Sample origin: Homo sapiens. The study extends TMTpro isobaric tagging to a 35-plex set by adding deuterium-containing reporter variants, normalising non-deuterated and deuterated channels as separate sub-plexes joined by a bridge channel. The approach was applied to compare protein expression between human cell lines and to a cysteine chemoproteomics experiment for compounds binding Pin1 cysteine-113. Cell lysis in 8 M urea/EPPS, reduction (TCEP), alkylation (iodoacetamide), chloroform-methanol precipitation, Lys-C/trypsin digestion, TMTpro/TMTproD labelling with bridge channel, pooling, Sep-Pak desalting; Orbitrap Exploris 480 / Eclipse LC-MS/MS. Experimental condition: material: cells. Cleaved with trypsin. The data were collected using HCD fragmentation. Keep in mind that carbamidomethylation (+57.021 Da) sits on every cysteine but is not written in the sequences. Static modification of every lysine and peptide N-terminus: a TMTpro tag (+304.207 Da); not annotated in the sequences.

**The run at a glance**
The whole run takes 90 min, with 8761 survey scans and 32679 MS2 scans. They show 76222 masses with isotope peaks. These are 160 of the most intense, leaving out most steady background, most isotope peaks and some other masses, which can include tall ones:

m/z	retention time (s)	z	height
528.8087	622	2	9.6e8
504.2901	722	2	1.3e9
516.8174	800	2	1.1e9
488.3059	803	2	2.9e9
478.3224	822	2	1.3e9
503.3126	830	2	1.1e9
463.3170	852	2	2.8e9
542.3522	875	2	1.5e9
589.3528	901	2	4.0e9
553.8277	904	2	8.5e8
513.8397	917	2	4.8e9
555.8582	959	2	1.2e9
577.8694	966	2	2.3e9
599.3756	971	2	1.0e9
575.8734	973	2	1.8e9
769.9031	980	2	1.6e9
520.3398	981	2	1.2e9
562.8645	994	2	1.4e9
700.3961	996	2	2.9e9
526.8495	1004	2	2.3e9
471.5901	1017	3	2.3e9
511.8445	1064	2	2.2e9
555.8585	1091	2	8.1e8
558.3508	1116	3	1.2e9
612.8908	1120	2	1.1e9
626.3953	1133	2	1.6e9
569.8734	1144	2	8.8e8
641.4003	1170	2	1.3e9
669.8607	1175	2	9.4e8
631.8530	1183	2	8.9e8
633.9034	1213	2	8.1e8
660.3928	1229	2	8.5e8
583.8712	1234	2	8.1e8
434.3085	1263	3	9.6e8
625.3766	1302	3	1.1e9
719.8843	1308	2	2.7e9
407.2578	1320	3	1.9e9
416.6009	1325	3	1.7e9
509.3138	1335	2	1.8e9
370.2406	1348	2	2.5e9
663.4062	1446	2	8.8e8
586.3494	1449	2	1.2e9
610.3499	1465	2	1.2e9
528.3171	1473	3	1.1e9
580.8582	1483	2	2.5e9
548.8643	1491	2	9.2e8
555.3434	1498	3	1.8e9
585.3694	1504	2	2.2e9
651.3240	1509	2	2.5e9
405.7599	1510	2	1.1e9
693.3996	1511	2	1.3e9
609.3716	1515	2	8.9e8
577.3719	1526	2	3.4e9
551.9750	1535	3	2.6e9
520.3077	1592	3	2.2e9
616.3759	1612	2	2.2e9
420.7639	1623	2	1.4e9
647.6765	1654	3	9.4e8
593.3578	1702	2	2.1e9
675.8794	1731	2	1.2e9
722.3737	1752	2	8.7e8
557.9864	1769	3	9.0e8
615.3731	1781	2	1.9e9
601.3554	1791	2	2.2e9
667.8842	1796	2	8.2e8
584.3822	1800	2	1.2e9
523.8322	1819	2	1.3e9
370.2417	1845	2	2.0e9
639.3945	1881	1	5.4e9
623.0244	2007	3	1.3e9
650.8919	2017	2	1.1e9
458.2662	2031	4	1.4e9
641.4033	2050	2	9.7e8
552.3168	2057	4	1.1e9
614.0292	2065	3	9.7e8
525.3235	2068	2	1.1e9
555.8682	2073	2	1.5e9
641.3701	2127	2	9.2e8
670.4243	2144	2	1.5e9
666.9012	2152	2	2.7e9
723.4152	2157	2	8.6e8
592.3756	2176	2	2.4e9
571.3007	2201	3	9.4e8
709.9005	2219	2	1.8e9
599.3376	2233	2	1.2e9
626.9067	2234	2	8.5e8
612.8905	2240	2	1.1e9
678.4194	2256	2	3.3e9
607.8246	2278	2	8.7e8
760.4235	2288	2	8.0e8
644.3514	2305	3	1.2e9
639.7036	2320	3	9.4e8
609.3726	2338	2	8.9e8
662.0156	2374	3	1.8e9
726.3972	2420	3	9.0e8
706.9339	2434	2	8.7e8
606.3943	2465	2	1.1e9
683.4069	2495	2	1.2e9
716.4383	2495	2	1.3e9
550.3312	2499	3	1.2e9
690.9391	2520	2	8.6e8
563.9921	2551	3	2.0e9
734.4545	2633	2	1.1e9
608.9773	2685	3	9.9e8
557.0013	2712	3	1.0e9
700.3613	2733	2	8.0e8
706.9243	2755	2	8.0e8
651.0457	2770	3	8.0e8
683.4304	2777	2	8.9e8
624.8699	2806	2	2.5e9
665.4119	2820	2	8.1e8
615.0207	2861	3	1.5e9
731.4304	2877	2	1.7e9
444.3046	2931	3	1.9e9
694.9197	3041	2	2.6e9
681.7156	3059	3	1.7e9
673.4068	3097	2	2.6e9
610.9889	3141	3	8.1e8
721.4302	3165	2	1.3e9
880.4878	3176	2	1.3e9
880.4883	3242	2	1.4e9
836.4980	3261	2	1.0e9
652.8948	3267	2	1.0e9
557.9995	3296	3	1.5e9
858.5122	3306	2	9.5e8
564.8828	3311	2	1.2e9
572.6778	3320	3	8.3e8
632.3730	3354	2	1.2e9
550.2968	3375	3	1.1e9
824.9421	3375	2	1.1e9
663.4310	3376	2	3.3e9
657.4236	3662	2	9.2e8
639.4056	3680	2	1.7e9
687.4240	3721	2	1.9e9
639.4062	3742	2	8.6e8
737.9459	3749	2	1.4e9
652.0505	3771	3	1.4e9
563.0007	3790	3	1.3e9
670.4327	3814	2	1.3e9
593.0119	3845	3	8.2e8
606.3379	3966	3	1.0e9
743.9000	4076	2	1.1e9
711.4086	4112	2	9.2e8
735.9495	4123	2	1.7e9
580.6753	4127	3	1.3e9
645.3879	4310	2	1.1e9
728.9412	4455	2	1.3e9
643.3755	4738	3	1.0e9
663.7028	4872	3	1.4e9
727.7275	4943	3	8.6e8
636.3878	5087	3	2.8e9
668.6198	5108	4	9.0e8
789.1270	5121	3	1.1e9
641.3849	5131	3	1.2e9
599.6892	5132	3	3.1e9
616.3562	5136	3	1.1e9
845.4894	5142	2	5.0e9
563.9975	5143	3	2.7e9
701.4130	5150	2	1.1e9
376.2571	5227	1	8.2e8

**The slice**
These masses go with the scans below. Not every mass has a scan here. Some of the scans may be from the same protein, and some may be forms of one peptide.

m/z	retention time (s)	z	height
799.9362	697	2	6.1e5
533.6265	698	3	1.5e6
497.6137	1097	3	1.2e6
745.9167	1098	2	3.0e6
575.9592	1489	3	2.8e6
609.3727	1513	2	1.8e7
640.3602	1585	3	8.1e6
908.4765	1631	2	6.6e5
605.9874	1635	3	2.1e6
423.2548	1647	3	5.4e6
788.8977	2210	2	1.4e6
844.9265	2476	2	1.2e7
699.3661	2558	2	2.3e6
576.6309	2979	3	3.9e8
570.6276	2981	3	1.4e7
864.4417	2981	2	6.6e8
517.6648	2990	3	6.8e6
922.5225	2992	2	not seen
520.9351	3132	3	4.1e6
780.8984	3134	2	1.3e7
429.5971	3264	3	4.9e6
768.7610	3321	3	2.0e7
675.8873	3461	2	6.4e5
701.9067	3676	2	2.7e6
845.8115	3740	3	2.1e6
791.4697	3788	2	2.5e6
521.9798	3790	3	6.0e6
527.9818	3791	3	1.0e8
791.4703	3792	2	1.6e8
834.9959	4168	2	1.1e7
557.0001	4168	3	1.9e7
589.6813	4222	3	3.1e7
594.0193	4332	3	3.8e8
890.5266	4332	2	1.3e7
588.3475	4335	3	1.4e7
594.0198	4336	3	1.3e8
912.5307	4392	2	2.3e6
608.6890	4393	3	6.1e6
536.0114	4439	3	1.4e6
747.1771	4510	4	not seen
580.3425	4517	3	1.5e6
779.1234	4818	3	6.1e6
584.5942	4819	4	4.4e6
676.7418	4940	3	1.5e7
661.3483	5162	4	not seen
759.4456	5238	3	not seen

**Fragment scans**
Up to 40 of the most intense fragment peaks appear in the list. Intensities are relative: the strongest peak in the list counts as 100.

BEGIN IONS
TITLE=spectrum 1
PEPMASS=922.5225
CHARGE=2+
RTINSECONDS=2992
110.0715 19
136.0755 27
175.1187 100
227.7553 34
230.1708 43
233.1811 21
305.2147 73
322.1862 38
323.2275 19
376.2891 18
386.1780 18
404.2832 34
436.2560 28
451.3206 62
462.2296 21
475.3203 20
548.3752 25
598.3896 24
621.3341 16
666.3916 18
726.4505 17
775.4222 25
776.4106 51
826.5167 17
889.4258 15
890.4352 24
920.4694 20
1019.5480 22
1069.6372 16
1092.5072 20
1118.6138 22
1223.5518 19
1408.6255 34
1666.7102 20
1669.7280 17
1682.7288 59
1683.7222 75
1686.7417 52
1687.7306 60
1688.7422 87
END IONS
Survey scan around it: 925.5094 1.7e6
Fragment assignments: 451.3206 -> y1 | 598.3896 -> y2 | 726.4505 -> y3 | 404.2832 -> b1 | 475.3203 -> b2 | 776.4106 -> b5 | 920.4694 -> b7 | 1019.5480 -> b8 | 1118.6138 -> b9 | 376.2891 -> a1 | 305.2147 -> intact tag
Ranking:
1. VAGQ[Deamidated]DGSVVQFK | 80%
2. something else | 20%

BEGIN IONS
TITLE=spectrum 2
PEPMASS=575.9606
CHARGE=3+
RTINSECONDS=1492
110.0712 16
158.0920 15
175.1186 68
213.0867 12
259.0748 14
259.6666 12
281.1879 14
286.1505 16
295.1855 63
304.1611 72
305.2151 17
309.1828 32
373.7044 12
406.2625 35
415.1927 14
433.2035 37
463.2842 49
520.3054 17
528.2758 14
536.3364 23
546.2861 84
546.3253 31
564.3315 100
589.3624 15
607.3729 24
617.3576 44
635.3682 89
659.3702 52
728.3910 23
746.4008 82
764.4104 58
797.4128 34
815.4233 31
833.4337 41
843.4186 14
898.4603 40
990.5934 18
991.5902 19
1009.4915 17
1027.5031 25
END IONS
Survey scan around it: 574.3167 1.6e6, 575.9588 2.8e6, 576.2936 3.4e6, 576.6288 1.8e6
Fragment assignments: no ion series assigned
Ranking: unassigned

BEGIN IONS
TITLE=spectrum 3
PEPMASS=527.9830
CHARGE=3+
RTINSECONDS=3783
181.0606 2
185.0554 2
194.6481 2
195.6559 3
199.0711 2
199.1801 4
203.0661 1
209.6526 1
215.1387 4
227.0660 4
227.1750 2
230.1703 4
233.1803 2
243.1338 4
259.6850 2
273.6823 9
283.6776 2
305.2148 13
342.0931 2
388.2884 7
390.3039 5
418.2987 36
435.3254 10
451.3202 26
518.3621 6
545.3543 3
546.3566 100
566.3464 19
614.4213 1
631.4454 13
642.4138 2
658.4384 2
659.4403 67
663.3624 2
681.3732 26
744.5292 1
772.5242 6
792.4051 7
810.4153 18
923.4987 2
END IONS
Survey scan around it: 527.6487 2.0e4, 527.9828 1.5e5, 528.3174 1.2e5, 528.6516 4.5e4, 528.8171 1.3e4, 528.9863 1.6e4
Fragment assignments: 451.3202 -> y1 | 566.3464 -> y2 | 283.6776 -> y2^2 | 681.3732 -> y3 | 810.4153 -> y4 | 923.4987 -> y5 | 418.2987 -> b1 | 546.3566 -> b2 | 659.4403 -> b3 | 772.5242 -> b4 | 663.3624 -> y3-H2O | 792.4051 -> y4-H2O | 642.4138 -> b3-NH3 | 390.3039 -> a1 | 518.3621 -> a2 | 631.4454 -> a3 | 744.5292 -> a4 | 199.1801 -> internal LL-CO | 215.1387 -> internal LE-CO | 227.1750 -> internal LL | 243.1338 -> internal LE | 305.2148 -> intact tag
Ranking:
1. LQLLEDDK | 99%

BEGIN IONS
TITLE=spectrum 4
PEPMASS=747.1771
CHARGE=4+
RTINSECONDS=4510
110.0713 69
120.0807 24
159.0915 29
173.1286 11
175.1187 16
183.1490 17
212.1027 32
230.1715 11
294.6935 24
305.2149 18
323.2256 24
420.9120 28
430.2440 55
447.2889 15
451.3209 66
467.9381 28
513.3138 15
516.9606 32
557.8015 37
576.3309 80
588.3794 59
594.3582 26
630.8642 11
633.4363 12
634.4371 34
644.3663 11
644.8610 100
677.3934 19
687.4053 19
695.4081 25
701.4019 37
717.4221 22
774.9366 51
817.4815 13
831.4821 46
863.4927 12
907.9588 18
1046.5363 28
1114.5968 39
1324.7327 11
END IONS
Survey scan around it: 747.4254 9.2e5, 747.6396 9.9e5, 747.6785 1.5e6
Fragment assignments: no ion series assigned
Ranking: no peptide assigned

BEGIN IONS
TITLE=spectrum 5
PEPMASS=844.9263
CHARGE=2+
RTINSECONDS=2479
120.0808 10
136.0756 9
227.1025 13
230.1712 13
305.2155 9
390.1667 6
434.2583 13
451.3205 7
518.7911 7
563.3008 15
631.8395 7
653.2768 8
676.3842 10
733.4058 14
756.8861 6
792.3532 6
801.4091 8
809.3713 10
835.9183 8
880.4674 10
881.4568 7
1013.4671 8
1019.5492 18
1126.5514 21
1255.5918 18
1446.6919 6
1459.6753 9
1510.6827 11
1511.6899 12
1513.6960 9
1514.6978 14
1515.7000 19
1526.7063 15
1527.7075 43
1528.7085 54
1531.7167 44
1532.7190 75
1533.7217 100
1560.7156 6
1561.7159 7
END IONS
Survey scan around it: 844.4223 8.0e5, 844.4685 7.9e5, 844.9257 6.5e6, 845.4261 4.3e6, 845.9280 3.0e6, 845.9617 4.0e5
Fragment assignments: 653.2768 -> y6 | 809.3713 -> y7 | 1013.4671 -> y9 | 1126.5514 -> y10 | 1255.5918 -> y11 | 434.2583 -> b1 | 563.3008 -> b2 | 676.3842 -> b3 | 733.4058 -> b4 | 880.4674 -> b5 | 518.7911 -> b6^2 | 631.8395 -> b8^2 | 756.8861 -> b10^2 | 792.3532 -> y7-NH3 | 1019.5492 -> b6-NH3 | 835.9183 -> precursor-H2O^2 | 390.1667 -> internal PEY | 120.0808 -> Imm-F | 136.0756 -> Imm-Y | 305.2155 -> intact tag
Ranking:
1. EELGFRPEYSAS | 99%

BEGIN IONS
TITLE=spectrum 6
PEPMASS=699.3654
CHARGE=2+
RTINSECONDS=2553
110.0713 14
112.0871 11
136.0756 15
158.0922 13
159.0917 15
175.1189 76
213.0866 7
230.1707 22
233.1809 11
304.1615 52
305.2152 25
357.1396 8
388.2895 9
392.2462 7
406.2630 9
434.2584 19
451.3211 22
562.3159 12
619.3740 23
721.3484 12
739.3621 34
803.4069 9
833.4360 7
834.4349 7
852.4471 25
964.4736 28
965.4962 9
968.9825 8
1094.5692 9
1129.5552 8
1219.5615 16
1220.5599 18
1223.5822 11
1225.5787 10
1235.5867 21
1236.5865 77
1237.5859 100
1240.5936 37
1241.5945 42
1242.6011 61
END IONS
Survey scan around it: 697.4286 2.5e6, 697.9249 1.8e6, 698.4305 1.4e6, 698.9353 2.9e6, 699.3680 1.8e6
Fragment assignments: 175.1189 -> y1 | 304.1615 -> y2 | 833.4360 -> y7 | 964.4736 -> y8 | 434.2584 -> b1 | 739.3621 -> b4 | 852.4471 -> b5 | 1094.5692 -> b7 | 158.0922 -> y1-NH3 | 721.3484 -> b4-H2O | 834.4349 -> b5-H2O | 406.2630 -> a1 | 112.0871 -> Imm-R-NH3 | 305.2152 -> intact tag
Ranking:
1. EMSSILEER | 99%

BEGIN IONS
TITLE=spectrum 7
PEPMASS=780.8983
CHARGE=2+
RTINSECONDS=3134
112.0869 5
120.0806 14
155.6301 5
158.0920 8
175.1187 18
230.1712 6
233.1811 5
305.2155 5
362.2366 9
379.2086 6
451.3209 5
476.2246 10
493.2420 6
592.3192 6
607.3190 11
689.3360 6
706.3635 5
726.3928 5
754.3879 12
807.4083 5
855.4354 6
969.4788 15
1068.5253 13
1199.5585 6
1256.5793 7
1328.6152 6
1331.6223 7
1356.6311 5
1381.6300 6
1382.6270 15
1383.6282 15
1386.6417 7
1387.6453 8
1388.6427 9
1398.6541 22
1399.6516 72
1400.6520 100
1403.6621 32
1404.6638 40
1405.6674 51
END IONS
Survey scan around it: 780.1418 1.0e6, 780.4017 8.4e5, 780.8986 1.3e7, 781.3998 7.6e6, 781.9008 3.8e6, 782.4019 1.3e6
Fragment assignments: 175.1187 -> y1 | 379.2086 -> y3 | 592.3192 -> y5 | 706.3635 -> y6 | 807.4083 -> y7 | 1068.5253 -> y10 | 1199.5585 -> y11 | 362.2366 -> b1 | 607.3190 -> b4 | 754.3879 -> b5 | 855.4354 -> b6 | 969.4788 -> b7 | 158.0920 -> y1-NH3 | 476.2246 -> y4-NH3 | 689.3360 -> y6-NH3 | 726.3928 -> a5 | 112.0869 -> Imm-R-NH3 | 120.0806 -> Imm-F | 305.2155 -> intact tag
Ranking:
1. GMGGFTNVNFGR | 99%

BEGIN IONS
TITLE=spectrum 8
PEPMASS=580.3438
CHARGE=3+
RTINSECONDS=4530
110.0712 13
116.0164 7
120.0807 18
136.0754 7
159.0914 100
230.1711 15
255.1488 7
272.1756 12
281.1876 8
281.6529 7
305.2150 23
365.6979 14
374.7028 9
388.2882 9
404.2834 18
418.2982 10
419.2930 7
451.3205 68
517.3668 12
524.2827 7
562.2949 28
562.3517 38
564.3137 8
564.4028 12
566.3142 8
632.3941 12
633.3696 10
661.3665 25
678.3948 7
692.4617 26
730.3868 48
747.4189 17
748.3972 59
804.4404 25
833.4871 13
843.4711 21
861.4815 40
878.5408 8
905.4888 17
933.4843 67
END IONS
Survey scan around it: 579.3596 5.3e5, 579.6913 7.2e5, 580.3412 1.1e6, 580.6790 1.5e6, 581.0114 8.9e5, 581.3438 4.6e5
Fragment assignments: 451.3205 -> y1 | 692.4617 -> y3 | 878.5408 -> y4 | 562.2949 -> b2 | 661.3665 -> b3 | 748.3972 -> b4 | 861.4815 -> b5 | 562.3517 -> y2-NH3 | 730.3868 -> b4-H2O | 843.4711 -> b5-H2O | 633.3696 -> a3 | 833.4871 -> a5 | 159.0914 -> Imm-W | 305.2150 -> intact tag
Ranking:
1. PCVSIWLQK | 99%

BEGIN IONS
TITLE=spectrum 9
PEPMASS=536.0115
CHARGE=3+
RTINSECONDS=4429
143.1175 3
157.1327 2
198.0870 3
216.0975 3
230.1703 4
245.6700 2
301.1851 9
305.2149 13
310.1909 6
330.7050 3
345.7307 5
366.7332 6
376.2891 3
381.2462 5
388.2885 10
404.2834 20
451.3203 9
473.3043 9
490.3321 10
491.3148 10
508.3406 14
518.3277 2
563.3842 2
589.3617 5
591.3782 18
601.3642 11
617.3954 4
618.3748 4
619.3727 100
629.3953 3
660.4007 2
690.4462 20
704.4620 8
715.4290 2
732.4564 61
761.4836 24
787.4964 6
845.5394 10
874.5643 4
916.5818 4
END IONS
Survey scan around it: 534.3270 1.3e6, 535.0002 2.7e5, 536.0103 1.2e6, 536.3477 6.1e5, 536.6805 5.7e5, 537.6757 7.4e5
Fragment assignments: 451.3203 -> y1 | 508.3406 -> y2 | 591.3782 -> y3 | 690.4462 -> y4 | 345.7307 -> y4^2 | 761.4836 -> y5 | 381.2462 -> y5^2 | 874.5643 -> y6 | 404.2834 -> b1 | 491.3148 -> b2 | 619.3727 -> b3 | 732.4564 -> b4 | 845.5394 -> b5 | 916.5818 -> b6 | 490.3321 -> y2-H2O | 473.3043 -> b2-H2O | 601.3642 -> b3-H2O | 715.4290 -> b4-NH3 | 376.2891 -> a1 | 704.4620 -> a4 | 198.0870 -> internal SQ-H2O | 216.0975 -> internal SQ | 305.2149 -> intact tag
Ranking:
1. VSQLLAVT[Dehydrated]GK | 90%

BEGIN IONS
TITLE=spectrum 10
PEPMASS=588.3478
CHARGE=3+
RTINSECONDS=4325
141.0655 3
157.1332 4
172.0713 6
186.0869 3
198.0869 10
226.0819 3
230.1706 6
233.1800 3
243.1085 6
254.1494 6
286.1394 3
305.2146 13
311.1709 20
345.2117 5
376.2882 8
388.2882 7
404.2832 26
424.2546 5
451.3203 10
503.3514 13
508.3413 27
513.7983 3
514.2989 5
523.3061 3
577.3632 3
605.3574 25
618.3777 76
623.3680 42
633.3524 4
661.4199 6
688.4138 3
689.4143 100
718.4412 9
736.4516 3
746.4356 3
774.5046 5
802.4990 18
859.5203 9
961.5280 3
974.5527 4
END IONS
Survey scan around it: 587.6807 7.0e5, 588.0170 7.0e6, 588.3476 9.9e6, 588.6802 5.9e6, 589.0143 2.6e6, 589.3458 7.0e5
Fragment assignments: 451.3203 -> y1 | 508.3413 -> y2 | 623.3680 -> y3 | 736.4516 -> y4 | 961.5280 -> y7 | 404.2832 -> b1 | 503.3514 -> b2 | 618.3777 -> b3 | 689.4143 -> b4 | 802.4990 -> b5 | 859.5203 -> b6 | 605.3574 -> y3-H2O | 718.4412 -> y4-H2O | 376.2882 -> a1 | 661.4199 -> a4 | 774.5046 -> a5 | 226.0819 -> internal GN[Ammonia-loss]A | 286.1394 -> internal VDA | 305.2146 -> intact tag
Ranking:
1. VVDALGN[Ammonia-loss]AIDGK | 75%
2. something else | 25%

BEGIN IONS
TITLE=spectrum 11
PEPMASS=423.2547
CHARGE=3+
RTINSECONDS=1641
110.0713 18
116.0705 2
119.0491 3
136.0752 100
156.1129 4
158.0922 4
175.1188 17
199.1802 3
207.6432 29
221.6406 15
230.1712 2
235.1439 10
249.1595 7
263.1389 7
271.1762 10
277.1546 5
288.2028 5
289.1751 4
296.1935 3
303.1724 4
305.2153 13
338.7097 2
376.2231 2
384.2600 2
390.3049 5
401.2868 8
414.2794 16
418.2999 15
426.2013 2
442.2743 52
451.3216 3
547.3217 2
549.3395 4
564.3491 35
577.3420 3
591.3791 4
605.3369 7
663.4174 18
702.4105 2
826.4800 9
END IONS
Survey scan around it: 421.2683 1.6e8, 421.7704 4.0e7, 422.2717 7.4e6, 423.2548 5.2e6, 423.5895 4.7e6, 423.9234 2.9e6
Fragment assignments: 175.1188 -> y1 | 288.2028 -> y2 | 401.2868 -> y3 | 564.3491 -> y4 | 663.4174 -> y5 | 826.4800 -> y6 | 442.2743 -> b1 | 221.6406 -> b1^2 | 605.3369 -> b2 | 303.1724 -> b2^2 | 547.3217 -> b6^2 | 158.0922 -> y1-NH3 | 271.1762 -> y2-NH3 | 384.2600 -> y3-NH3 | 414.2794 -> a1 | 577.3420 -> a2 | 235.1439 -> internal YV-CO | 249.1595 -> internal YI-CO | 263.1389 -> internal YV | 277.1546 -> internal YI | 376.2231 -> internal VYI | 426.2013 -> internal YVY | 110.0713 -> Imm-H | 136.0752 -> Imm-Y | 305.2153 -> intact tag
Ranking:
1. HYVYIIR | 99%

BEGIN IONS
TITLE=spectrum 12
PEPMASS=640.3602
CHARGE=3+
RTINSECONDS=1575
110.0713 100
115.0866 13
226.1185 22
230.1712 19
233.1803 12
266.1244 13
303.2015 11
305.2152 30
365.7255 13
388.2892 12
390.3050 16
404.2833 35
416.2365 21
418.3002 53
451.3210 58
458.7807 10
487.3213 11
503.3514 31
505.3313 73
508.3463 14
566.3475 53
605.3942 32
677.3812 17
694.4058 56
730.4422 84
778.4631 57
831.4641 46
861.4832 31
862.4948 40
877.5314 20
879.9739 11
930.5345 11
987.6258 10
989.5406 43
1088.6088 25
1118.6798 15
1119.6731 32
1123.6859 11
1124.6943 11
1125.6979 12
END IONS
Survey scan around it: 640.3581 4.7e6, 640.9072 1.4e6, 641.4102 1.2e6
Fragment assignments: 451.3210 -> y1 | 566.3475 -> y2 | 694.4058 -> y3 | 831.4641 -> y4 | 416.2365 -> y4^2 | 930.5345 -> y5 | 418.3002 -> b1 | 505.3313 -> b2 | 730.4422 -> b4 | 861.4832 -> b5 | 989.5406 -> b6 | 1088.6088 -> b7 | 677.3812 -> y3-NH3 | 487.3213 -> b2-H2O | 390.3050 -> a1 | 226.1185 -> internal PQ | 266.1244 -> internal HQ | 110.0713 -> Imm-H | 305.2152 -> intact tag
Ranking:
1. LSPQMQVHQDK | 99%

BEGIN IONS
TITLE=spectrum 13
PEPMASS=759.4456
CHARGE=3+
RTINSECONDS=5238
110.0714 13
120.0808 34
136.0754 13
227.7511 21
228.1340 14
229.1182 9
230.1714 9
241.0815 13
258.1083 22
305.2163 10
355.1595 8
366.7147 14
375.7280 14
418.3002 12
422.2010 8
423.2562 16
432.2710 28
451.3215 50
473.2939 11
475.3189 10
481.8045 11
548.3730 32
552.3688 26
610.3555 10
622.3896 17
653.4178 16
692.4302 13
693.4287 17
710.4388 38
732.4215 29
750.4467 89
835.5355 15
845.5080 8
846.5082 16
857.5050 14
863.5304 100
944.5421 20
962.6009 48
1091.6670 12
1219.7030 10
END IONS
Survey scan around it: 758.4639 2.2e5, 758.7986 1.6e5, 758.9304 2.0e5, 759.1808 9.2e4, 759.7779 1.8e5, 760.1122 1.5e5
Fragment assignments: 451.3215 -> y1 | 552.3688 -> y2 | 653.4178 -> y3 | 710.4388 -> y4 | 857.5050 -> y5 | 944.5421 -> y6 | 418.3002 -> b1 | 475.3189 -> b2 | 622.3896 -> b3 | 693.4287 -> b4 | 750.4467 -> b5 | 863.5304 -> b6 | 962.6009 -> b7 | 1219.7030 -> b9 | 692.4302 -> y4-H2O | 835.5355 -> a6 | 228.1340 -> internal VQ | 258.1083 -> internal QE | 120.0808 -> Imm-F | 305.2163 -> intact tag
Ranking:
1. LGFAGLVQEISFGTTK | 99%

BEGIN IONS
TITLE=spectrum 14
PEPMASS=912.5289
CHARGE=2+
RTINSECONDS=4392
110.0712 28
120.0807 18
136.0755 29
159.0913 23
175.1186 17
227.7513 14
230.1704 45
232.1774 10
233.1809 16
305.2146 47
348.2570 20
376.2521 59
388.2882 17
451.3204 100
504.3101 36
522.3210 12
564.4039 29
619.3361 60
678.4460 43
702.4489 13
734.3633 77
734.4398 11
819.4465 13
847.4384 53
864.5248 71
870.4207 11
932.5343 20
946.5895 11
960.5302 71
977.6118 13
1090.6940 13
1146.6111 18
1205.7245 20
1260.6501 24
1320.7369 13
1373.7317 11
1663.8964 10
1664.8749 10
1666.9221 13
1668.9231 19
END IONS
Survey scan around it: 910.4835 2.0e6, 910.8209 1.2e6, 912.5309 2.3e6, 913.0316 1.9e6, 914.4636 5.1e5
Fragment assignments: 451.3204 -> y1 | 564.4039 -> y2 | 678.4460 -> y3 | 864.5248 -> y4 | 977.6118 -> y5 | 1090.6940 -> y6 | 1205.7245 -> y7 | 1320.7369 -> y8 | 376.2521 -> b1 | 504.3101 -> b2 | 619.3361 -> b3 | 734.3633 -> b4 | 960.5302 -> b6 | 1146.6111 -> b7 | 1260.6501 -> b8 | 1373.7317 -> b9 | 348.2570 -> a1 | 932.5343 -> a6 | 159.0913 -> Imm-W | 305.2146 -> intact tag
Ranking:
1. AQN[Deamidated]DLIWNIK | 99%

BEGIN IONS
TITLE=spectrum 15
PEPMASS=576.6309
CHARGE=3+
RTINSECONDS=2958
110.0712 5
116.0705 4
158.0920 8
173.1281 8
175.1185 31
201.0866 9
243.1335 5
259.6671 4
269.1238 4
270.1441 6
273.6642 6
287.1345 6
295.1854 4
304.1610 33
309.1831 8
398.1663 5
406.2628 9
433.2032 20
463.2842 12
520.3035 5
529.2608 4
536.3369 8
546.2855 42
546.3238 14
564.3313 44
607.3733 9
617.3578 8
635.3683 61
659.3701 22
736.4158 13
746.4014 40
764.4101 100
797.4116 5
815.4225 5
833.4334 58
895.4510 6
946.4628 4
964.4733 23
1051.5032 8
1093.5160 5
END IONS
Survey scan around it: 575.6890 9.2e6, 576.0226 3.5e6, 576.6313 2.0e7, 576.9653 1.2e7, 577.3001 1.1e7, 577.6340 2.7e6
Against scan 6, this peptide measures about 330.15 Da heavier. The peaks in common include scan 6's y1, y2, y7 and y8. Moved by the same mass: that scan's b1 to 764.4101 (b5 here).
Fragment assignments: 175.1185 -> y1 | 304.1610 -> y2 | 433.2032 -> y3 | 546.2855 -> y4 | 659.3701 -> y5 | 746.4014 -> y6 | 833.4334 -> y7 | 964.4733 -> y8 | 1093.5160 -> y9 | 406.2628 -> b1 | 463.2842 -> b2 | 564.3313 -> b3 | 635.3683 -> b4 | 764.4101 -> b5 | 895.4510 -> b6 | 158.0920 -> y1-NH3 | 287.1345 -> y2-NH3 | 529.2608 -> y4-NH3 | 815.4225 -> y7-H2O | 946.4628 -> y8-H2O | 546.3238 -> b3-H2O | 617.3578 -> b4-H2O | 1051.5032 -> b8-H2O | 536.3369 -> a3 | 607.3733 -> a4 | 736.4158 -> a5 | 201.0866 -> internal AE | 243.1335 -> internal LE
Ranking:
1. TGTAEMSSILEER | 99%

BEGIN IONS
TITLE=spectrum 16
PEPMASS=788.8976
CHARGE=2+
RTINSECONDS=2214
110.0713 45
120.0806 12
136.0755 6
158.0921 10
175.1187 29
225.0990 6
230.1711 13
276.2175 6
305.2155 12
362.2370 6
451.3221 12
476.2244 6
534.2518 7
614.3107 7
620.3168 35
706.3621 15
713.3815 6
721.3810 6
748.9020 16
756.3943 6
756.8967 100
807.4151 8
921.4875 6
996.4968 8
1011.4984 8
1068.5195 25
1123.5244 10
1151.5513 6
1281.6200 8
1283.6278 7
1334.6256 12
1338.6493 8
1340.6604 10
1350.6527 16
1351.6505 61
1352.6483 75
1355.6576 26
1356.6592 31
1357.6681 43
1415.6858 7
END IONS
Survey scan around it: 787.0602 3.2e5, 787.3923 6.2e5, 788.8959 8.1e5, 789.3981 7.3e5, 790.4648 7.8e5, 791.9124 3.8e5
Compared with scan 7, the neutral mass is about 16.00 Da heavier. Recurring here: that scan's b1, y1, y6, y7 and y10.
Fragment assignments: 175.1187 -> y1 | 706.3621 -> y6 | 807.4151 -> y7 | 1011.4984 -> y9 | 1068.5195 -> y10 | 362.2370 -> b1 | 158.0921 -> y1-NH3 | 476.2244 -> y4-NH3 | 1151.5513 -> y11-CH4SO | 756.8967 -> precursor-CH4SO^2 | 120.0806 -> Imm-F | 305.2155 -> intact tag
Ranking:
1. GM[Oxidation]GGFTNVNFGR | 99%

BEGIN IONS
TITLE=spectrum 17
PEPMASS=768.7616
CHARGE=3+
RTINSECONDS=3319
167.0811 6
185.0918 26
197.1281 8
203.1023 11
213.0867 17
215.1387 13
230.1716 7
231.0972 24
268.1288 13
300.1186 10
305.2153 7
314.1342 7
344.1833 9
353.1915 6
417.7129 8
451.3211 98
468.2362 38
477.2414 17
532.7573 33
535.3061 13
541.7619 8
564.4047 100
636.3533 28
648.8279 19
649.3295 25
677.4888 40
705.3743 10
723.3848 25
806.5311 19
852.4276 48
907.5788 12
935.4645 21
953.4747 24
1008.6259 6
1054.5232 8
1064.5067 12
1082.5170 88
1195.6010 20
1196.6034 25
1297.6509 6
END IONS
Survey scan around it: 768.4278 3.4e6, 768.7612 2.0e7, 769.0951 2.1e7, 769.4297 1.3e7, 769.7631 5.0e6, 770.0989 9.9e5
Fragment assignments: 451.3211 -> y1 | 564.4047 -> y2 | 677.4888 -> y3 | 806.5311 -> y4 | 907.5788 -> y5 | 1008.6259 -> y6 | 535.3061 -> b2 | 636.3533 -> b3 | 723.3848 -> b4 | 852.4276 -> b5 | 953.4747 -> b6 | 1082.5170 -> b7 | 1195.6010 -> b8 | 705.3743 -> b4-H2O | 935.4645 -> b6-H2O | 1064.5067 -> b7-H2O | 1054.5232 -> a7 | 185.0918 -> internal TT-H2O | 197.1281 -> internal IT-H2O | 203.1023 -> internal TT | 213.0867 -> internal ET-H2O | 215.1387 -> internal IT | 231.0972 -> internal ET | 344.1833 -> internal TEI | 305.2153 -> intact tag | 1196.6034 -> b8 M+1
Ranking:
1. TETSETEITTTEIIK | 99%

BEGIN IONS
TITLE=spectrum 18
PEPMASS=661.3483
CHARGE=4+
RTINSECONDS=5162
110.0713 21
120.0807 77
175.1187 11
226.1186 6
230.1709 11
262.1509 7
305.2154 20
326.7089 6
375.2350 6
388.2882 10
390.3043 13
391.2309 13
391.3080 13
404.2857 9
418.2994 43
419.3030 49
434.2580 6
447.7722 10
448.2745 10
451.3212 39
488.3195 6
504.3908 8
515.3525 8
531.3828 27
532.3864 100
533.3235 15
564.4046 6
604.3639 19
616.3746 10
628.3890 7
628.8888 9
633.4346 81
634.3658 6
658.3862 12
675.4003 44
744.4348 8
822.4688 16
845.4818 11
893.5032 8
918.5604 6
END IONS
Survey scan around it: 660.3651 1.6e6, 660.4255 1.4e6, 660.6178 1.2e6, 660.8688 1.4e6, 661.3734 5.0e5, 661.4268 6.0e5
Fragment assignments: 175.1187 -> y1 | 262.1509 -> y2 | 375.2350 -> y3 | 488.3195 -> y4 | 616.3746 -> y5 | 744.4348 -> y6 | 845.4818 -> y7 | 434.2580 -> b1 | 533.3235 -> b2 | 604.3639 -> b3 | 675.4003 -> b4 | 822.4688 -> b5 | 893.5032 -> b6 | 120.0807 -> Imm-F | 305.2154 -> intact tag
Ranking:
1. EVAAFAQFGSDLDAATQQLLSR | 99%

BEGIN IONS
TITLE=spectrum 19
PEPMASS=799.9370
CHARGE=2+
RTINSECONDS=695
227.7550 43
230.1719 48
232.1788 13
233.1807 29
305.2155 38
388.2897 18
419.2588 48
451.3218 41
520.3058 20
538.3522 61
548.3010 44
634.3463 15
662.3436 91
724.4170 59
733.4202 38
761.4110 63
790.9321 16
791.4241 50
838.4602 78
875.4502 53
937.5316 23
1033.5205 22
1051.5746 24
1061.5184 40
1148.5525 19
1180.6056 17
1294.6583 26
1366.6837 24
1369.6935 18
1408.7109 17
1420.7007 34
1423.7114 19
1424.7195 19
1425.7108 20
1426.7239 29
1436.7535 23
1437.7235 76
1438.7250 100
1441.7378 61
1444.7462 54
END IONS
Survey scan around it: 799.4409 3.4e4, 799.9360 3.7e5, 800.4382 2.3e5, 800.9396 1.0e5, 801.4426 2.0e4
Fragment assignments: 451.3218 -> y1 | 538.3522 -> y2 | 724.4170 -> y4 | 838.4602 -> y5 | 937.5316 -> y6 | 1051.5746 -> y7 | 1180.6056 -> y8 | 419.2588 -> b1 | 548.3010 -> b2 | 662.3436 -> b3 | 761.4110 -> b4 | 875.4502 -> b5 | 1061.5184 -> b7 | 1148.5525 -> b8 | 520.3058 -> a2 | 634.3463 -> a3 | 733.4202 -> a4 | 1033.5205 -> a7 | 790.9321 -> precursor-H2O^2 | 791.4241 -> precursor-NH3^2 | 305.2155 -> intact tag
Ranking:
1. NENVNGESK | 99%

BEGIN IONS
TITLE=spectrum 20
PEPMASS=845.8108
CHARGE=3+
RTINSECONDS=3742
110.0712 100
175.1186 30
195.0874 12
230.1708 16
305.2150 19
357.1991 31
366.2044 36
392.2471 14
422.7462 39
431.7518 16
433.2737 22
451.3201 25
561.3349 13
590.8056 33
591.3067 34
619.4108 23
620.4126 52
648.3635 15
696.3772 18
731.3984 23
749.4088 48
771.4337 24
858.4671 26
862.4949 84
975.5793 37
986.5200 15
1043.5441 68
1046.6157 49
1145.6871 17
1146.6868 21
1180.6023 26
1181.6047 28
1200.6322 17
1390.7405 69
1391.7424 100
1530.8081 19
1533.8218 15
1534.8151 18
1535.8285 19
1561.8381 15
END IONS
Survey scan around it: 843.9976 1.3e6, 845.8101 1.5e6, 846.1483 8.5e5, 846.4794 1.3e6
Fragment assignments: 175.1186 -> y1 | 771.4337 -> y7 | 858.4671 -> y8 | 986.5200 -> y9 | 1043.5441 -> y10 | 1180.6023 -> y11 | 590.8056 -> y11^2 | 1390.7405 -> y13 | 433.2737 -> b1 | 561.3349 -> b2 | 648.3635 -> b3 | 749.4088 -> b4 | 862.4949 -> b5 | 975.5793 -> b6 | 1046.6157 -> b7 | 1145.6871 -> b8 | 731.3984 -> b4-H2O | 195.0874 -> internal HG | 110.0712 -> Imm-H | 305.2150 -> intact tag | 591.3067 -> y11^2 M+1 | 1146.6868 -> b8 M+1 | 1181.6047 -> y11 M+1 | 1391.7424 -> y13 M+1
Ranking:
1. QQSTLIAVPLHGQSPLVTGER | 99%

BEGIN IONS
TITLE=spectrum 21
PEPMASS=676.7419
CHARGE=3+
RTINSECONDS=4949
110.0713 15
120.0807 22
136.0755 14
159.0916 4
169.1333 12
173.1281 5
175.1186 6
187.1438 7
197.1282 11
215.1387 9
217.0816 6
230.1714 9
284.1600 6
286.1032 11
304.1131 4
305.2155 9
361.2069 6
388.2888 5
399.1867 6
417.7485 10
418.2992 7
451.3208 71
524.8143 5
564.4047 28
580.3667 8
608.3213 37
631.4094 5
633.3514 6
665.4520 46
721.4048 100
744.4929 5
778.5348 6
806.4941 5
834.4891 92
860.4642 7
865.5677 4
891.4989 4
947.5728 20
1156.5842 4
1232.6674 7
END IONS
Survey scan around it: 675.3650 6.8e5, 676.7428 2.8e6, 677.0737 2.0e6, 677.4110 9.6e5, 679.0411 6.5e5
Fragment assignments: 451.3208 -> y1 | 564.4047 -> y2 | 665.4520 -> y3 | 778.5348 -> y4 | 865.5677 -> y5 | 608.3213 -> b3 | 721.4048 -> b4 | 834.4891 -> b5 | 947.5728 -> b6 | 1232.6674 -> b9-H2O | 806.4941 -> a5 | 187.1438 -> internal IT-CO | 197.1282 -> internal IT-H2O | 215.1387 -> internal IT | 217.0816 -> internal SE | 286.1032 -> internal TDS-H2O | 304.1131 -> internal TDS | 305.2155 -> intact tag
Ranking:
1. SSELIITDSITLK | 99%

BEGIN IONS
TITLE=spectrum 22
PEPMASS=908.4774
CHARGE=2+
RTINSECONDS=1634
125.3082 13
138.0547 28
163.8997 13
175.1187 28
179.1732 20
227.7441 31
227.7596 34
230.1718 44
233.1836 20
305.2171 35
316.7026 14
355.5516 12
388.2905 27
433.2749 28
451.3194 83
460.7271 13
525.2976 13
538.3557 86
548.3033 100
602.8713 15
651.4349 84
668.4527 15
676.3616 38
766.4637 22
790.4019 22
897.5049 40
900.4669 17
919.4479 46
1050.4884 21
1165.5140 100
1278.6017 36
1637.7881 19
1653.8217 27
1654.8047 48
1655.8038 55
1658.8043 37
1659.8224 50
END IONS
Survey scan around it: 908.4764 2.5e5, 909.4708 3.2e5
Fragment assignments: 451.3194 -> y1 | 538.3557 -> y2 | 651.4349 -> y3 | 766.4637 -> y4 | 897.5049 -> y5 | 433.2749 -> b2 | 548.3033 -> b3 | 676.3616 -> b4 | 790.4019 -> b5 | 919.4479 -> b6 | 1050.4884 -> b7 | 1165.5140 -> b8 | 1278.6017 -> b9 | 305.2171 -> intact tag
Ranking:
1. GADQNEMDISK | 99%

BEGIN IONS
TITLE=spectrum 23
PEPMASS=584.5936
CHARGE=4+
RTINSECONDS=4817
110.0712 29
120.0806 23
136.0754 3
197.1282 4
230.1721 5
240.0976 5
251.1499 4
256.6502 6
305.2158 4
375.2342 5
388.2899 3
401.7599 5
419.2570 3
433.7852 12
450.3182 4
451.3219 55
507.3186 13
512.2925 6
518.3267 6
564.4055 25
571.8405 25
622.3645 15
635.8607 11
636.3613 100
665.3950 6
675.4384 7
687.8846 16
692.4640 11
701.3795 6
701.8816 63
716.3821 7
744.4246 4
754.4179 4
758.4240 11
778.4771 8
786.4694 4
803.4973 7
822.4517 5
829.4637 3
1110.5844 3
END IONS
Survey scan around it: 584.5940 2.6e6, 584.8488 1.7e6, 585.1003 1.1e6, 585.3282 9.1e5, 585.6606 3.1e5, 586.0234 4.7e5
Fragment assignments: 451.3219 -> y1 | 564.4055 -> y2 | 692.4640 -> y3 | 433.7852 -> b2^2 | 507.3186 -> b3^2 | 571.8405 -> b4^2 | 636.3613 -> b5^2 | 701.8816 -> b6^2 | 758.4240 -> b7^2 | 822.4517 -> b8^2 | 675.4384 -> y3-NH3 | 803.4973 -> y4-NH3 | 120.0806 -> Imm-F | 305.2158 -> intact tag
Ranking:
1. EKFEEMIQQIK | 99%

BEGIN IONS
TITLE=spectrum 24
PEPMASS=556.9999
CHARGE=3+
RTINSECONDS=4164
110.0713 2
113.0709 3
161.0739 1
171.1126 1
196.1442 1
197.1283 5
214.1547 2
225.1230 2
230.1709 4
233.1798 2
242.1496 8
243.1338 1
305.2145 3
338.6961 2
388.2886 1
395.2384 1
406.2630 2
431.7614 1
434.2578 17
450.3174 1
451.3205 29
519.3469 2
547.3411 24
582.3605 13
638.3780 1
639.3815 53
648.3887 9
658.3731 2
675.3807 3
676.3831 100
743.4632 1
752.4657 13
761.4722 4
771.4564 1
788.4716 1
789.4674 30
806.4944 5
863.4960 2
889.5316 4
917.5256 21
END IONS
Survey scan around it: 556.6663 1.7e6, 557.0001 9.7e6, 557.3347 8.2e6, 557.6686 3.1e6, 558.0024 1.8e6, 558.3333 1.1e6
Fragment assignments: 451.3205 -> y1 | 582.3605 -> y2 | 639.3815 -> y3 | 752.4657 -> y4 | 434.2578 -> b1 | 547.3411 -> b2 | 676.3831 -> b3 | 789.4674 -> b4 | 917.5256 -> b5 | 863.4960 -> y5-NH3 | 658.3731 -> b3-H2O | 771.4564 -> b4-H2O | 406.2630 -> a1 | 519.3469 -> a2 | 648.3887 -> a3 | 761.4722 -> a4 | 889.5316 -> a5 | 171.1126 -> internal IG | 214.1547 -> internal LQ-CO | 225.1230 -> internal LE-H2O | 242.1496 -> internal LQ | 243.1338 -> internal LE | 305.2145 -> intact tag
Ranking:
1. ELELQIGMK | 99%

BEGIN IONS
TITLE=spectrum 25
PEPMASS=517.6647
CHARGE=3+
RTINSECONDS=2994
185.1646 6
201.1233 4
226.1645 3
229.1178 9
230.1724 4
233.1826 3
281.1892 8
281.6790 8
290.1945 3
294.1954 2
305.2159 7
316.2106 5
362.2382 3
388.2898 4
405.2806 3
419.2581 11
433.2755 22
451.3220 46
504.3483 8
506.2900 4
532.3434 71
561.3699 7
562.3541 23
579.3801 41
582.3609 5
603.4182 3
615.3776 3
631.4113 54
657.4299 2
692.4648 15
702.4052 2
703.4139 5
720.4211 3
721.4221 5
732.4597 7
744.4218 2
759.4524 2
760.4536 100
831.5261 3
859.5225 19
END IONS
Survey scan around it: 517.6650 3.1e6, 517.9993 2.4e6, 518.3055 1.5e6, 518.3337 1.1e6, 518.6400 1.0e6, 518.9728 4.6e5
Fragment assignments: 451.3220 -> y1 | 226.1645 -> y1^2 | 579.3801 -> y2 | 290.1945 -> y2^2 | 692.4648 -> y3 | 362.2382 -> b1 | 433.2755 -> b2 | 532.3434 -> b3 | 631.4113 -> b4 | 760.4536 -> b5 | 859.5225 -> b6 | 561.3699 -> y2-H2O | 562.3541 -> y2-NH3 | 281.6790 -> y2-NH3^2 | 405.2806 -> a2 | 504.3483 -> a3 | 603.4182 -> a4 | 732.4597 -> a5 | 831.5261 -> a6 | 201.1233 -> internal VE-CO | 229.1178 -> internal VE | 305.2159 -> intact tag
Ranking:
1. GAVVEVIQK | 99%

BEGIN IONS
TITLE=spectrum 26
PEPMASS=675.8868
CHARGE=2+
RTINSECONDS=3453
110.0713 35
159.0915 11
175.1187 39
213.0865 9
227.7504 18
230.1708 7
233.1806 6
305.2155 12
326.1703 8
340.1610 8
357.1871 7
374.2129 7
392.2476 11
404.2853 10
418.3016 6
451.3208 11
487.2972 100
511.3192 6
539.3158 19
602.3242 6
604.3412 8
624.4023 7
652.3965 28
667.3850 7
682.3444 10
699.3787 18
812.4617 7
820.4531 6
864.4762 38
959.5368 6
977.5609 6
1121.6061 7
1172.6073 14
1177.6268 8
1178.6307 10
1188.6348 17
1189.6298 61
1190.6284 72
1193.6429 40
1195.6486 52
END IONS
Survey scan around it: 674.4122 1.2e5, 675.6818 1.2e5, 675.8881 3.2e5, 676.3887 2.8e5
Fragment assignments: 175.1187 -> y1 | 374.2129 -> y3 | 487.2972 -> y4 | 602.3242 -> y5 | 699.3787 -> y6 | 812.4617 -> y7 | 959.5368 -> y8 | 392.2476 -> b1 | 539.3158 -> b2 | 652.3965 -> b3 | 864.4762 -> b5 | 977.5609 -> b6 | 357.1871 -> y3-NH3 | 682.3444 -> y6-NH3 | 511.3192 -> a2 | 624.4023 -> a3 | 213.0865 -> internal PD | 326.1703 -> internal LPD | 305.2155 -> intact tag
Ranking:
1. SFLPDIAQR | 99%

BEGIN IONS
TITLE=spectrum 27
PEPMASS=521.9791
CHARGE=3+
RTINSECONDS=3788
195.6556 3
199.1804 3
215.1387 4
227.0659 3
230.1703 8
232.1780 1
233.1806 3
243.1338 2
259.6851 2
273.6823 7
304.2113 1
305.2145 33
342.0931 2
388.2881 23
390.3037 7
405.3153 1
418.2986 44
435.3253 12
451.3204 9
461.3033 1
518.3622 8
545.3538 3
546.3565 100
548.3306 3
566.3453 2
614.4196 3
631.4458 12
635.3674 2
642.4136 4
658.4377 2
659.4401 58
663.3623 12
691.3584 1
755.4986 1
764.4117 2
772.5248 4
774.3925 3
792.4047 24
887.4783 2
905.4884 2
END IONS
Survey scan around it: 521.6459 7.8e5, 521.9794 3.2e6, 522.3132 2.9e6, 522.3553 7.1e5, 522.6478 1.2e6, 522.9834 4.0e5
Compared with scan 3, this peptide measures about 18.01 Da lighter. The peaks in common include scan 3's b1, b2, b3, b4, y1 and y2. Moved by the same mass: that scan's y3 to 663.3623, y4 to 792.4047, y5 to 905.4884.
Fragment assignments: 451.3204 -> y1 | 566.3453 -> y2 | 663.3623 -> y3 | 792.4047 -> y4 | 905.4884 -> y5 | 418.2986 -> b1 | 546.3565 -> b2 | 659.4401 -> b3 | 772.5248 -> b4 | 548.3306 -> y2-H2O | 774.3925 -> y4-H2O | 887.4783 -> y5-H2O | 642.4136 -> b3-NH3 | 755.4986 -> b4-NH3 | 390.3037 -> a1 | 518.3622 -> a2 | 631.4458 -> a3 | 215.1387 -> internal LE-CO | 227.0659 -> internal ED[Dehydrated] | 243.1338 -> internal LE | 342.0931 -> internal ED[Dehydrated]D | 305.2145 -> intact tag
Ranking:
1. LQLLED[Dehydrated]DK | 80%
2. LQLLEDD[Dehydrated]K | 5%
3. something else | 15%
Localization is not certain.

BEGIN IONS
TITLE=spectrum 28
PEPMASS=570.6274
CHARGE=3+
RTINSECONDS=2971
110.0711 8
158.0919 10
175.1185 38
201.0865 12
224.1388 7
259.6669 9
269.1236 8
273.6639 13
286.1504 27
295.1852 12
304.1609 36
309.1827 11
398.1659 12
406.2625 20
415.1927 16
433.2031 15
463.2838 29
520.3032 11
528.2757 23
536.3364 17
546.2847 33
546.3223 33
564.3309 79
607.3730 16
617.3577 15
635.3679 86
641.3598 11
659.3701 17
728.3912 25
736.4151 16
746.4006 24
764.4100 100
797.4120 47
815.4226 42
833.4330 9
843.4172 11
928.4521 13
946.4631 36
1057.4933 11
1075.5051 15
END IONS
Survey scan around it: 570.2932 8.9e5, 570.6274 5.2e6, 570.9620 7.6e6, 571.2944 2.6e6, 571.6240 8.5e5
Fragment assignments: 175.1185 -> y1 | 286.1504 -> y2 | 415.1927 -> y3 | 528.2757 -> y4 | 641.3598 -> y5 | 728.3912 -> y6 | 815.4226 -> y7 | 946.4631 -> y8 | 1075.5051 -> y9 | 406.2625 -> b1 | 463.2838 -> b2 | 564.3309 -> b3 | 635.3679 -> b4 | 764.4100 -> b5 | 158.0919 -> y1-NH3 | 269.1236 -> y2-NH3 | 398.1659 -> y3-NH3 | 797.4120 -> y7-H2O | 928.4521 -> y8-H2O | 1057.4933 -> y9-H2O | 546.3223 -> b3-H2O | 617.3577 -> b4-H2O | 746.4006 -> b5-H2O | 536.3364 -> a3 | 607.3730 -> a4 | 736.4151 -> a5 | 201.0865 -> internal AE
Ranking:
1. TGTAEMSSILEE[Dehydrated]R | 35%
2. TGTAEMSS[Dehydrated]ILEER | 25%
3. TGTAEMS[Dehydrated]SILEER | 20%
4. TGTAEMSSILE[Dehydrated]ER | 10%
Localization is not certain.

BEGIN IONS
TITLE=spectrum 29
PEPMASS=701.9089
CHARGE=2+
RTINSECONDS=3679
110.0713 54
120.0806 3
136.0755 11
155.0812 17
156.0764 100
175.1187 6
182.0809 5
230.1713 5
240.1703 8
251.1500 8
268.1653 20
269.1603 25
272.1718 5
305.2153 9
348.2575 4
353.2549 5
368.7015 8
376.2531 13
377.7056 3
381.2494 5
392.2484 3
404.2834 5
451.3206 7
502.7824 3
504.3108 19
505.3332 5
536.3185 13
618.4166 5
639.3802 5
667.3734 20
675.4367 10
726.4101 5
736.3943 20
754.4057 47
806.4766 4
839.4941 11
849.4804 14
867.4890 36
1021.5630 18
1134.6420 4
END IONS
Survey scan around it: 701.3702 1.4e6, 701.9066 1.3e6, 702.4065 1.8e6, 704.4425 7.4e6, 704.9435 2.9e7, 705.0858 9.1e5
Fragment assignments: 156.0764 -> y1 | 269.1603 -> y2 | 536.3185 -> y5 | 376.2531 -> b1 | 504.3108 -> b2 | 667.3734 -> b3 | 754.4057 -> b4 | 867.4890 -> b5 | 1021.5630 -> b7 | 1134.6420 -> b8 | 251.1500 -> y2-H2O | 736.3943 -> b4-H2O | 849.4804 -> b5-H2O | 348.2575 -> a1 | 639.3802 -> a3 | 726.4101 -> a4 | 839.4941 -> a5 | 155.0812 -> internal PG | 268.1653 -> internal LPG | 381.2494 -> internal LPGI | 110.0713 -> Imm-H | 136.0755 -> Imm-Y | 305.2153 -> intact tag
Ranking:
1. AQYSLPGILH | 90%

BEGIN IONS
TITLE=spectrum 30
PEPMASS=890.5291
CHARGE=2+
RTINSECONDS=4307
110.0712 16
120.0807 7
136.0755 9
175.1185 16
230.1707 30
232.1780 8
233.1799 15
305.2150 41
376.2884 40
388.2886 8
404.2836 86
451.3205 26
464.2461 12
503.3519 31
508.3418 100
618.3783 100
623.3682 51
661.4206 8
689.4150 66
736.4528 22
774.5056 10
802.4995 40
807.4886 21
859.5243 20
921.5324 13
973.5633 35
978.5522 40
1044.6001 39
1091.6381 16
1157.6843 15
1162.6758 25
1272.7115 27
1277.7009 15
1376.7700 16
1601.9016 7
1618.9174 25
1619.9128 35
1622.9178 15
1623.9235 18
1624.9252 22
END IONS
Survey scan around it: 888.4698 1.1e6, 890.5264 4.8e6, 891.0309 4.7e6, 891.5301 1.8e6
Fragment assignments: 451.3205 -> y1 | 508.3418 -> y2 | 623.3682 -> y3 | 736.4528 -> y4 | 807.4886 -> y5 | 921.5324 -> y6 | 978.5522 -> y7 | 1091.6381 -> y8 | 1162.6758 -> y9 | 1277.7009 -> y10 | 1376.7700 -> y11 | 404.2836 -> b1 | 503.3519 -> b2 | 618.3783 -> b3 | 689.4150 -> b4 | 802.4995 -> b5 | 859.5243 -> b6 | 973.5633 -> b7 | 1044.6001 -> b8 | 1157.6843 -> b9 | 1272.7115 -> b10 | 376.2884 -> a1 | 661.4206 -> a4 | 774.5056 -> a5 | 305.2150 -> intact tag
Ranking:
1. VVDALGNAIDGK | 99%

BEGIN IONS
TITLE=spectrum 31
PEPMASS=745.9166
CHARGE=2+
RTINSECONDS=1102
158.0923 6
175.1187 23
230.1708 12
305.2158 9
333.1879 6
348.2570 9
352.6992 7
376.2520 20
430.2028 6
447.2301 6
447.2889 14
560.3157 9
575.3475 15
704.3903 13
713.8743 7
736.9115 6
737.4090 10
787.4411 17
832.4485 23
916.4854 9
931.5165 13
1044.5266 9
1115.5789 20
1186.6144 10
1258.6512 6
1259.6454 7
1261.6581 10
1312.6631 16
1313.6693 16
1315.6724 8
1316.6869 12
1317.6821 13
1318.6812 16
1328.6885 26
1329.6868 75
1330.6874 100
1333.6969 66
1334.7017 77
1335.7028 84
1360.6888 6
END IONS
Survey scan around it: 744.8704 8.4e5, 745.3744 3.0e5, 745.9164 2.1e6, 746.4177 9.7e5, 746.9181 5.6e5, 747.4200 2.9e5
Fragment assignments: 175.1187 -> y1 | 333.1879 -> y3 | 447.2301 -> y4 | 560.3157 -> y5 | 787.4411 -> y7 | 916.4854 -> y8 | 1115.5789 -> y10 | 376.2520 -> b1 | 447.2889 -> b2 | 575.3475 -> b3 | 704.3903 -> b4 | 832.4485 -> b5 | 931.5165 -> b6 | 158.0923 -> y1-NH3 | 430.2028 -> y4-NH3 | 348.2570 -> a1 | 736.9115 -> precursor-H2O^2 | 737.4090 -> precursor-NH3^2 | 305.2158 -> intact tag
Ranking:
1. AAQEQVLNASR | 99%

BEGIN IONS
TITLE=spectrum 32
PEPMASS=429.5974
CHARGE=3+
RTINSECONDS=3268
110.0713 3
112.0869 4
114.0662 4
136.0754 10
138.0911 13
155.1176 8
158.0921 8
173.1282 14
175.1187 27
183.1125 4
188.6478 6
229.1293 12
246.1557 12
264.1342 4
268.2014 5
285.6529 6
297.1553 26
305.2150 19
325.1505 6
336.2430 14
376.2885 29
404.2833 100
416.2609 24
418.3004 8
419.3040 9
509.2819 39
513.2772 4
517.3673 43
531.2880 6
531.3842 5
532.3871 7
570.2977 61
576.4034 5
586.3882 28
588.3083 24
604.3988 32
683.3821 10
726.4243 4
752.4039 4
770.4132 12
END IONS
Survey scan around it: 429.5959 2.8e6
Fragment assignments: no ion series assigned
Ranking: no peptide assigned

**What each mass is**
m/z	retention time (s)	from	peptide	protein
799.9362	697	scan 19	NENVNGESK	BPTF
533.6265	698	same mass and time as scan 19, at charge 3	NENVNGESK	BPTF
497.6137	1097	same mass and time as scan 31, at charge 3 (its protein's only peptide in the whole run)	AAQEQVLNASR	DNAJC2 (rests on one peptide)
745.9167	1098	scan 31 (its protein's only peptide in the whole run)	AAQEQVLNASR	DNAJC2 (rests on one peptide)
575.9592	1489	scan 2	not assigned	-
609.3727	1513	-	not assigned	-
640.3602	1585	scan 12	LSPQMQVHQDK	BPTF
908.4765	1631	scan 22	GADQNEMDISK	BPTF
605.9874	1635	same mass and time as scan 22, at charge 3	GADQNEMDISK	BPTF
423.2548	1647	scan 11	HYVYIIR	SH3PXD2B
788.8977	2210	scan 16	GM[Oxidation]GGFTNVNFGR	DNAJB1
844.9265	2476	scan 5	EELGFRPEYSAS	PARP1
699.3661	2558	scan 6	EMSSILEER	ATP5F1A
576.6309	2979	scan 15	TGTAEMSSILEER	ATP5F1A
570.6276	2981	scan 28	TGTAEMSSILEE[Dehydrated]R (site uncertain)	ATP5F1A
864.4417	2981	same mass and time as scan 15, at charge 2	TGTAEMSSILEER	ATP5F1A
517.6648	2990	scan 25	GAVVEVIQK	SH3PXD2B
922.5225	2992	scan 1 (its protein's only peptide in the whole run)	VAGQ[Deamidated]DGSVVQFK (uncertain)	SUMO3 (or a close relative), if the peptide is right (rests on one peptide)
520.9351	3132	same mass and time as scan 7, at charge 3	GMGGFTNVNFGR	DNAJB1
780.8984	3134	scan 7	GMGGFTNVNFGR	DNAJB1
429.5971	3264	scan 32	not assigned	-
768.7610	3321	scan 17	TETSETEITTTEIIK	BPTF
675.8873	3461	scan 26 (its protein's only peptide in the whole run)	SFLPDIAQR	GALT (rests on one peptide)
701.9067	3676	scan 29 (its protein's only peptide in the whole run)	AQYSLPGILH	STRN (rests on one peptide)
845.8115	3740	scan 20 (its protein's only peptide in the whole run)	QQSTLIAVPLHGQSPLVTGER	HDAC5 (rests on one peptide)
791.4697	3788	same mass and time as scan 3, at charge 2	LQLLEDDK	PARP1
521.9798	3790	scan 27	LQLLED[Dehydrated]DK (site uncertain)	PARP1
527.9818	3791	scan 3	LQLLEDDK	PARP1
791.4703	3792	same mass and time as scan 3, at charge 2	LQLLEDDK	PARP1
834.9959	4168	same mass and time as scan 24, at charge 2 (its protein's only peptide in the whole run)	ELELQIGMK	RUFY1 (rests on one peptide)
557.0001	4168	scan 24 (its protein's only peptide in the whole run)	ELELQIGMK	RUFY1 (rests on one peptide)
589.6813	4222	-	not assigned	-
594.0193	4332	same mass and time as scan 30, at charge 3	VVDALGNAIDGK	ATP5F1A
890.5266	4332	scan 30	VVDALGNAIDGK	ATP5F1A
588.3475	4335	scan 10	VVDALGN[Ammonia-loss]AIDGK (uncertain)	ATP5F1A, if the peptide is right
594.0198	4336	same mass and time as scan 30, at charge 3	VVDALGNAIDGK	ATP5F1A
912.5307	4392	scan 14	AQN[Deamidated]DLIWNIK	PARP1
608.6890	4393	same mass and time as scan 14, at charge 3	AQN[Deamidated]DLIWNIK	PARP1
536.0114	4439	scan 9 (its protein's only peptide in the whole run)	VSQLLAVT[Dehydrated]GK	CBFB (rests on one peptide)
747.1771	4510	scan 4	not assigned	-
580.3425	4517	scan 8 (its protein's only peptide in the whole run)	PCVSIWLQK	PJA1 (or a close relative) (rests on one peptide)
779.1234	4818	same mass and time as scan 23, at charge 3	EKFEEMIQQIK	CCT5
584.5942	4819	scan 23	EKFEEMIQQIK	CCT5
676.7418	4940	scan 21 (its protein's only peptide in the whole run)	SSELIITDSITLK	TTK (rests on one peptide)
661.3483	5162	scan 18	EVAAFAQFGSDLDAATQQLLSR	ATP5F1A
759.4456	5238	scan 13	LGFAGLVQEISFGTTK	CCT5

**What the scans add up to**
- Scans 3, 5, 14 and 27: 3 peptides of Poly [ADP-ribose] polymerase 1 (PARP1, P09874). These scans cover residues 168-179, 240-249 and 572-579 of its 1014 residues.
- Scans 6, 15, 18, 28 and 30: 4 peptides of ATP synthase F(1) complex subunit alpha, mitochondrial (ATP5F1A, P25705). These scans cover residues 46-58, 150-161 and 442-463 of its 553 residues. Scan 10 may belong here too.
- Scans 11 and 25: 2 peptides of SH3 and PX domain-containing protein 2B (SH3PXD2B, A1X283). These scans cover residues 24-30 and 245-253 of its 911 residues.
- Scans 12, 17, 19 and 22: 4 peptides of Nucleosome-remodeling factor subunit BPTF (BPTF, Q12830). These scans cover residues 1106-1116, 1698-1706, 1935-1949 and 2369-2379 of its 3046 residues.
- Scans 13 and 23: 2 peptides of T-complex protein 1 subunit epsilon (CCT5, P48643). These scans cover residues 283-293 and 353-368 of its 541 residues.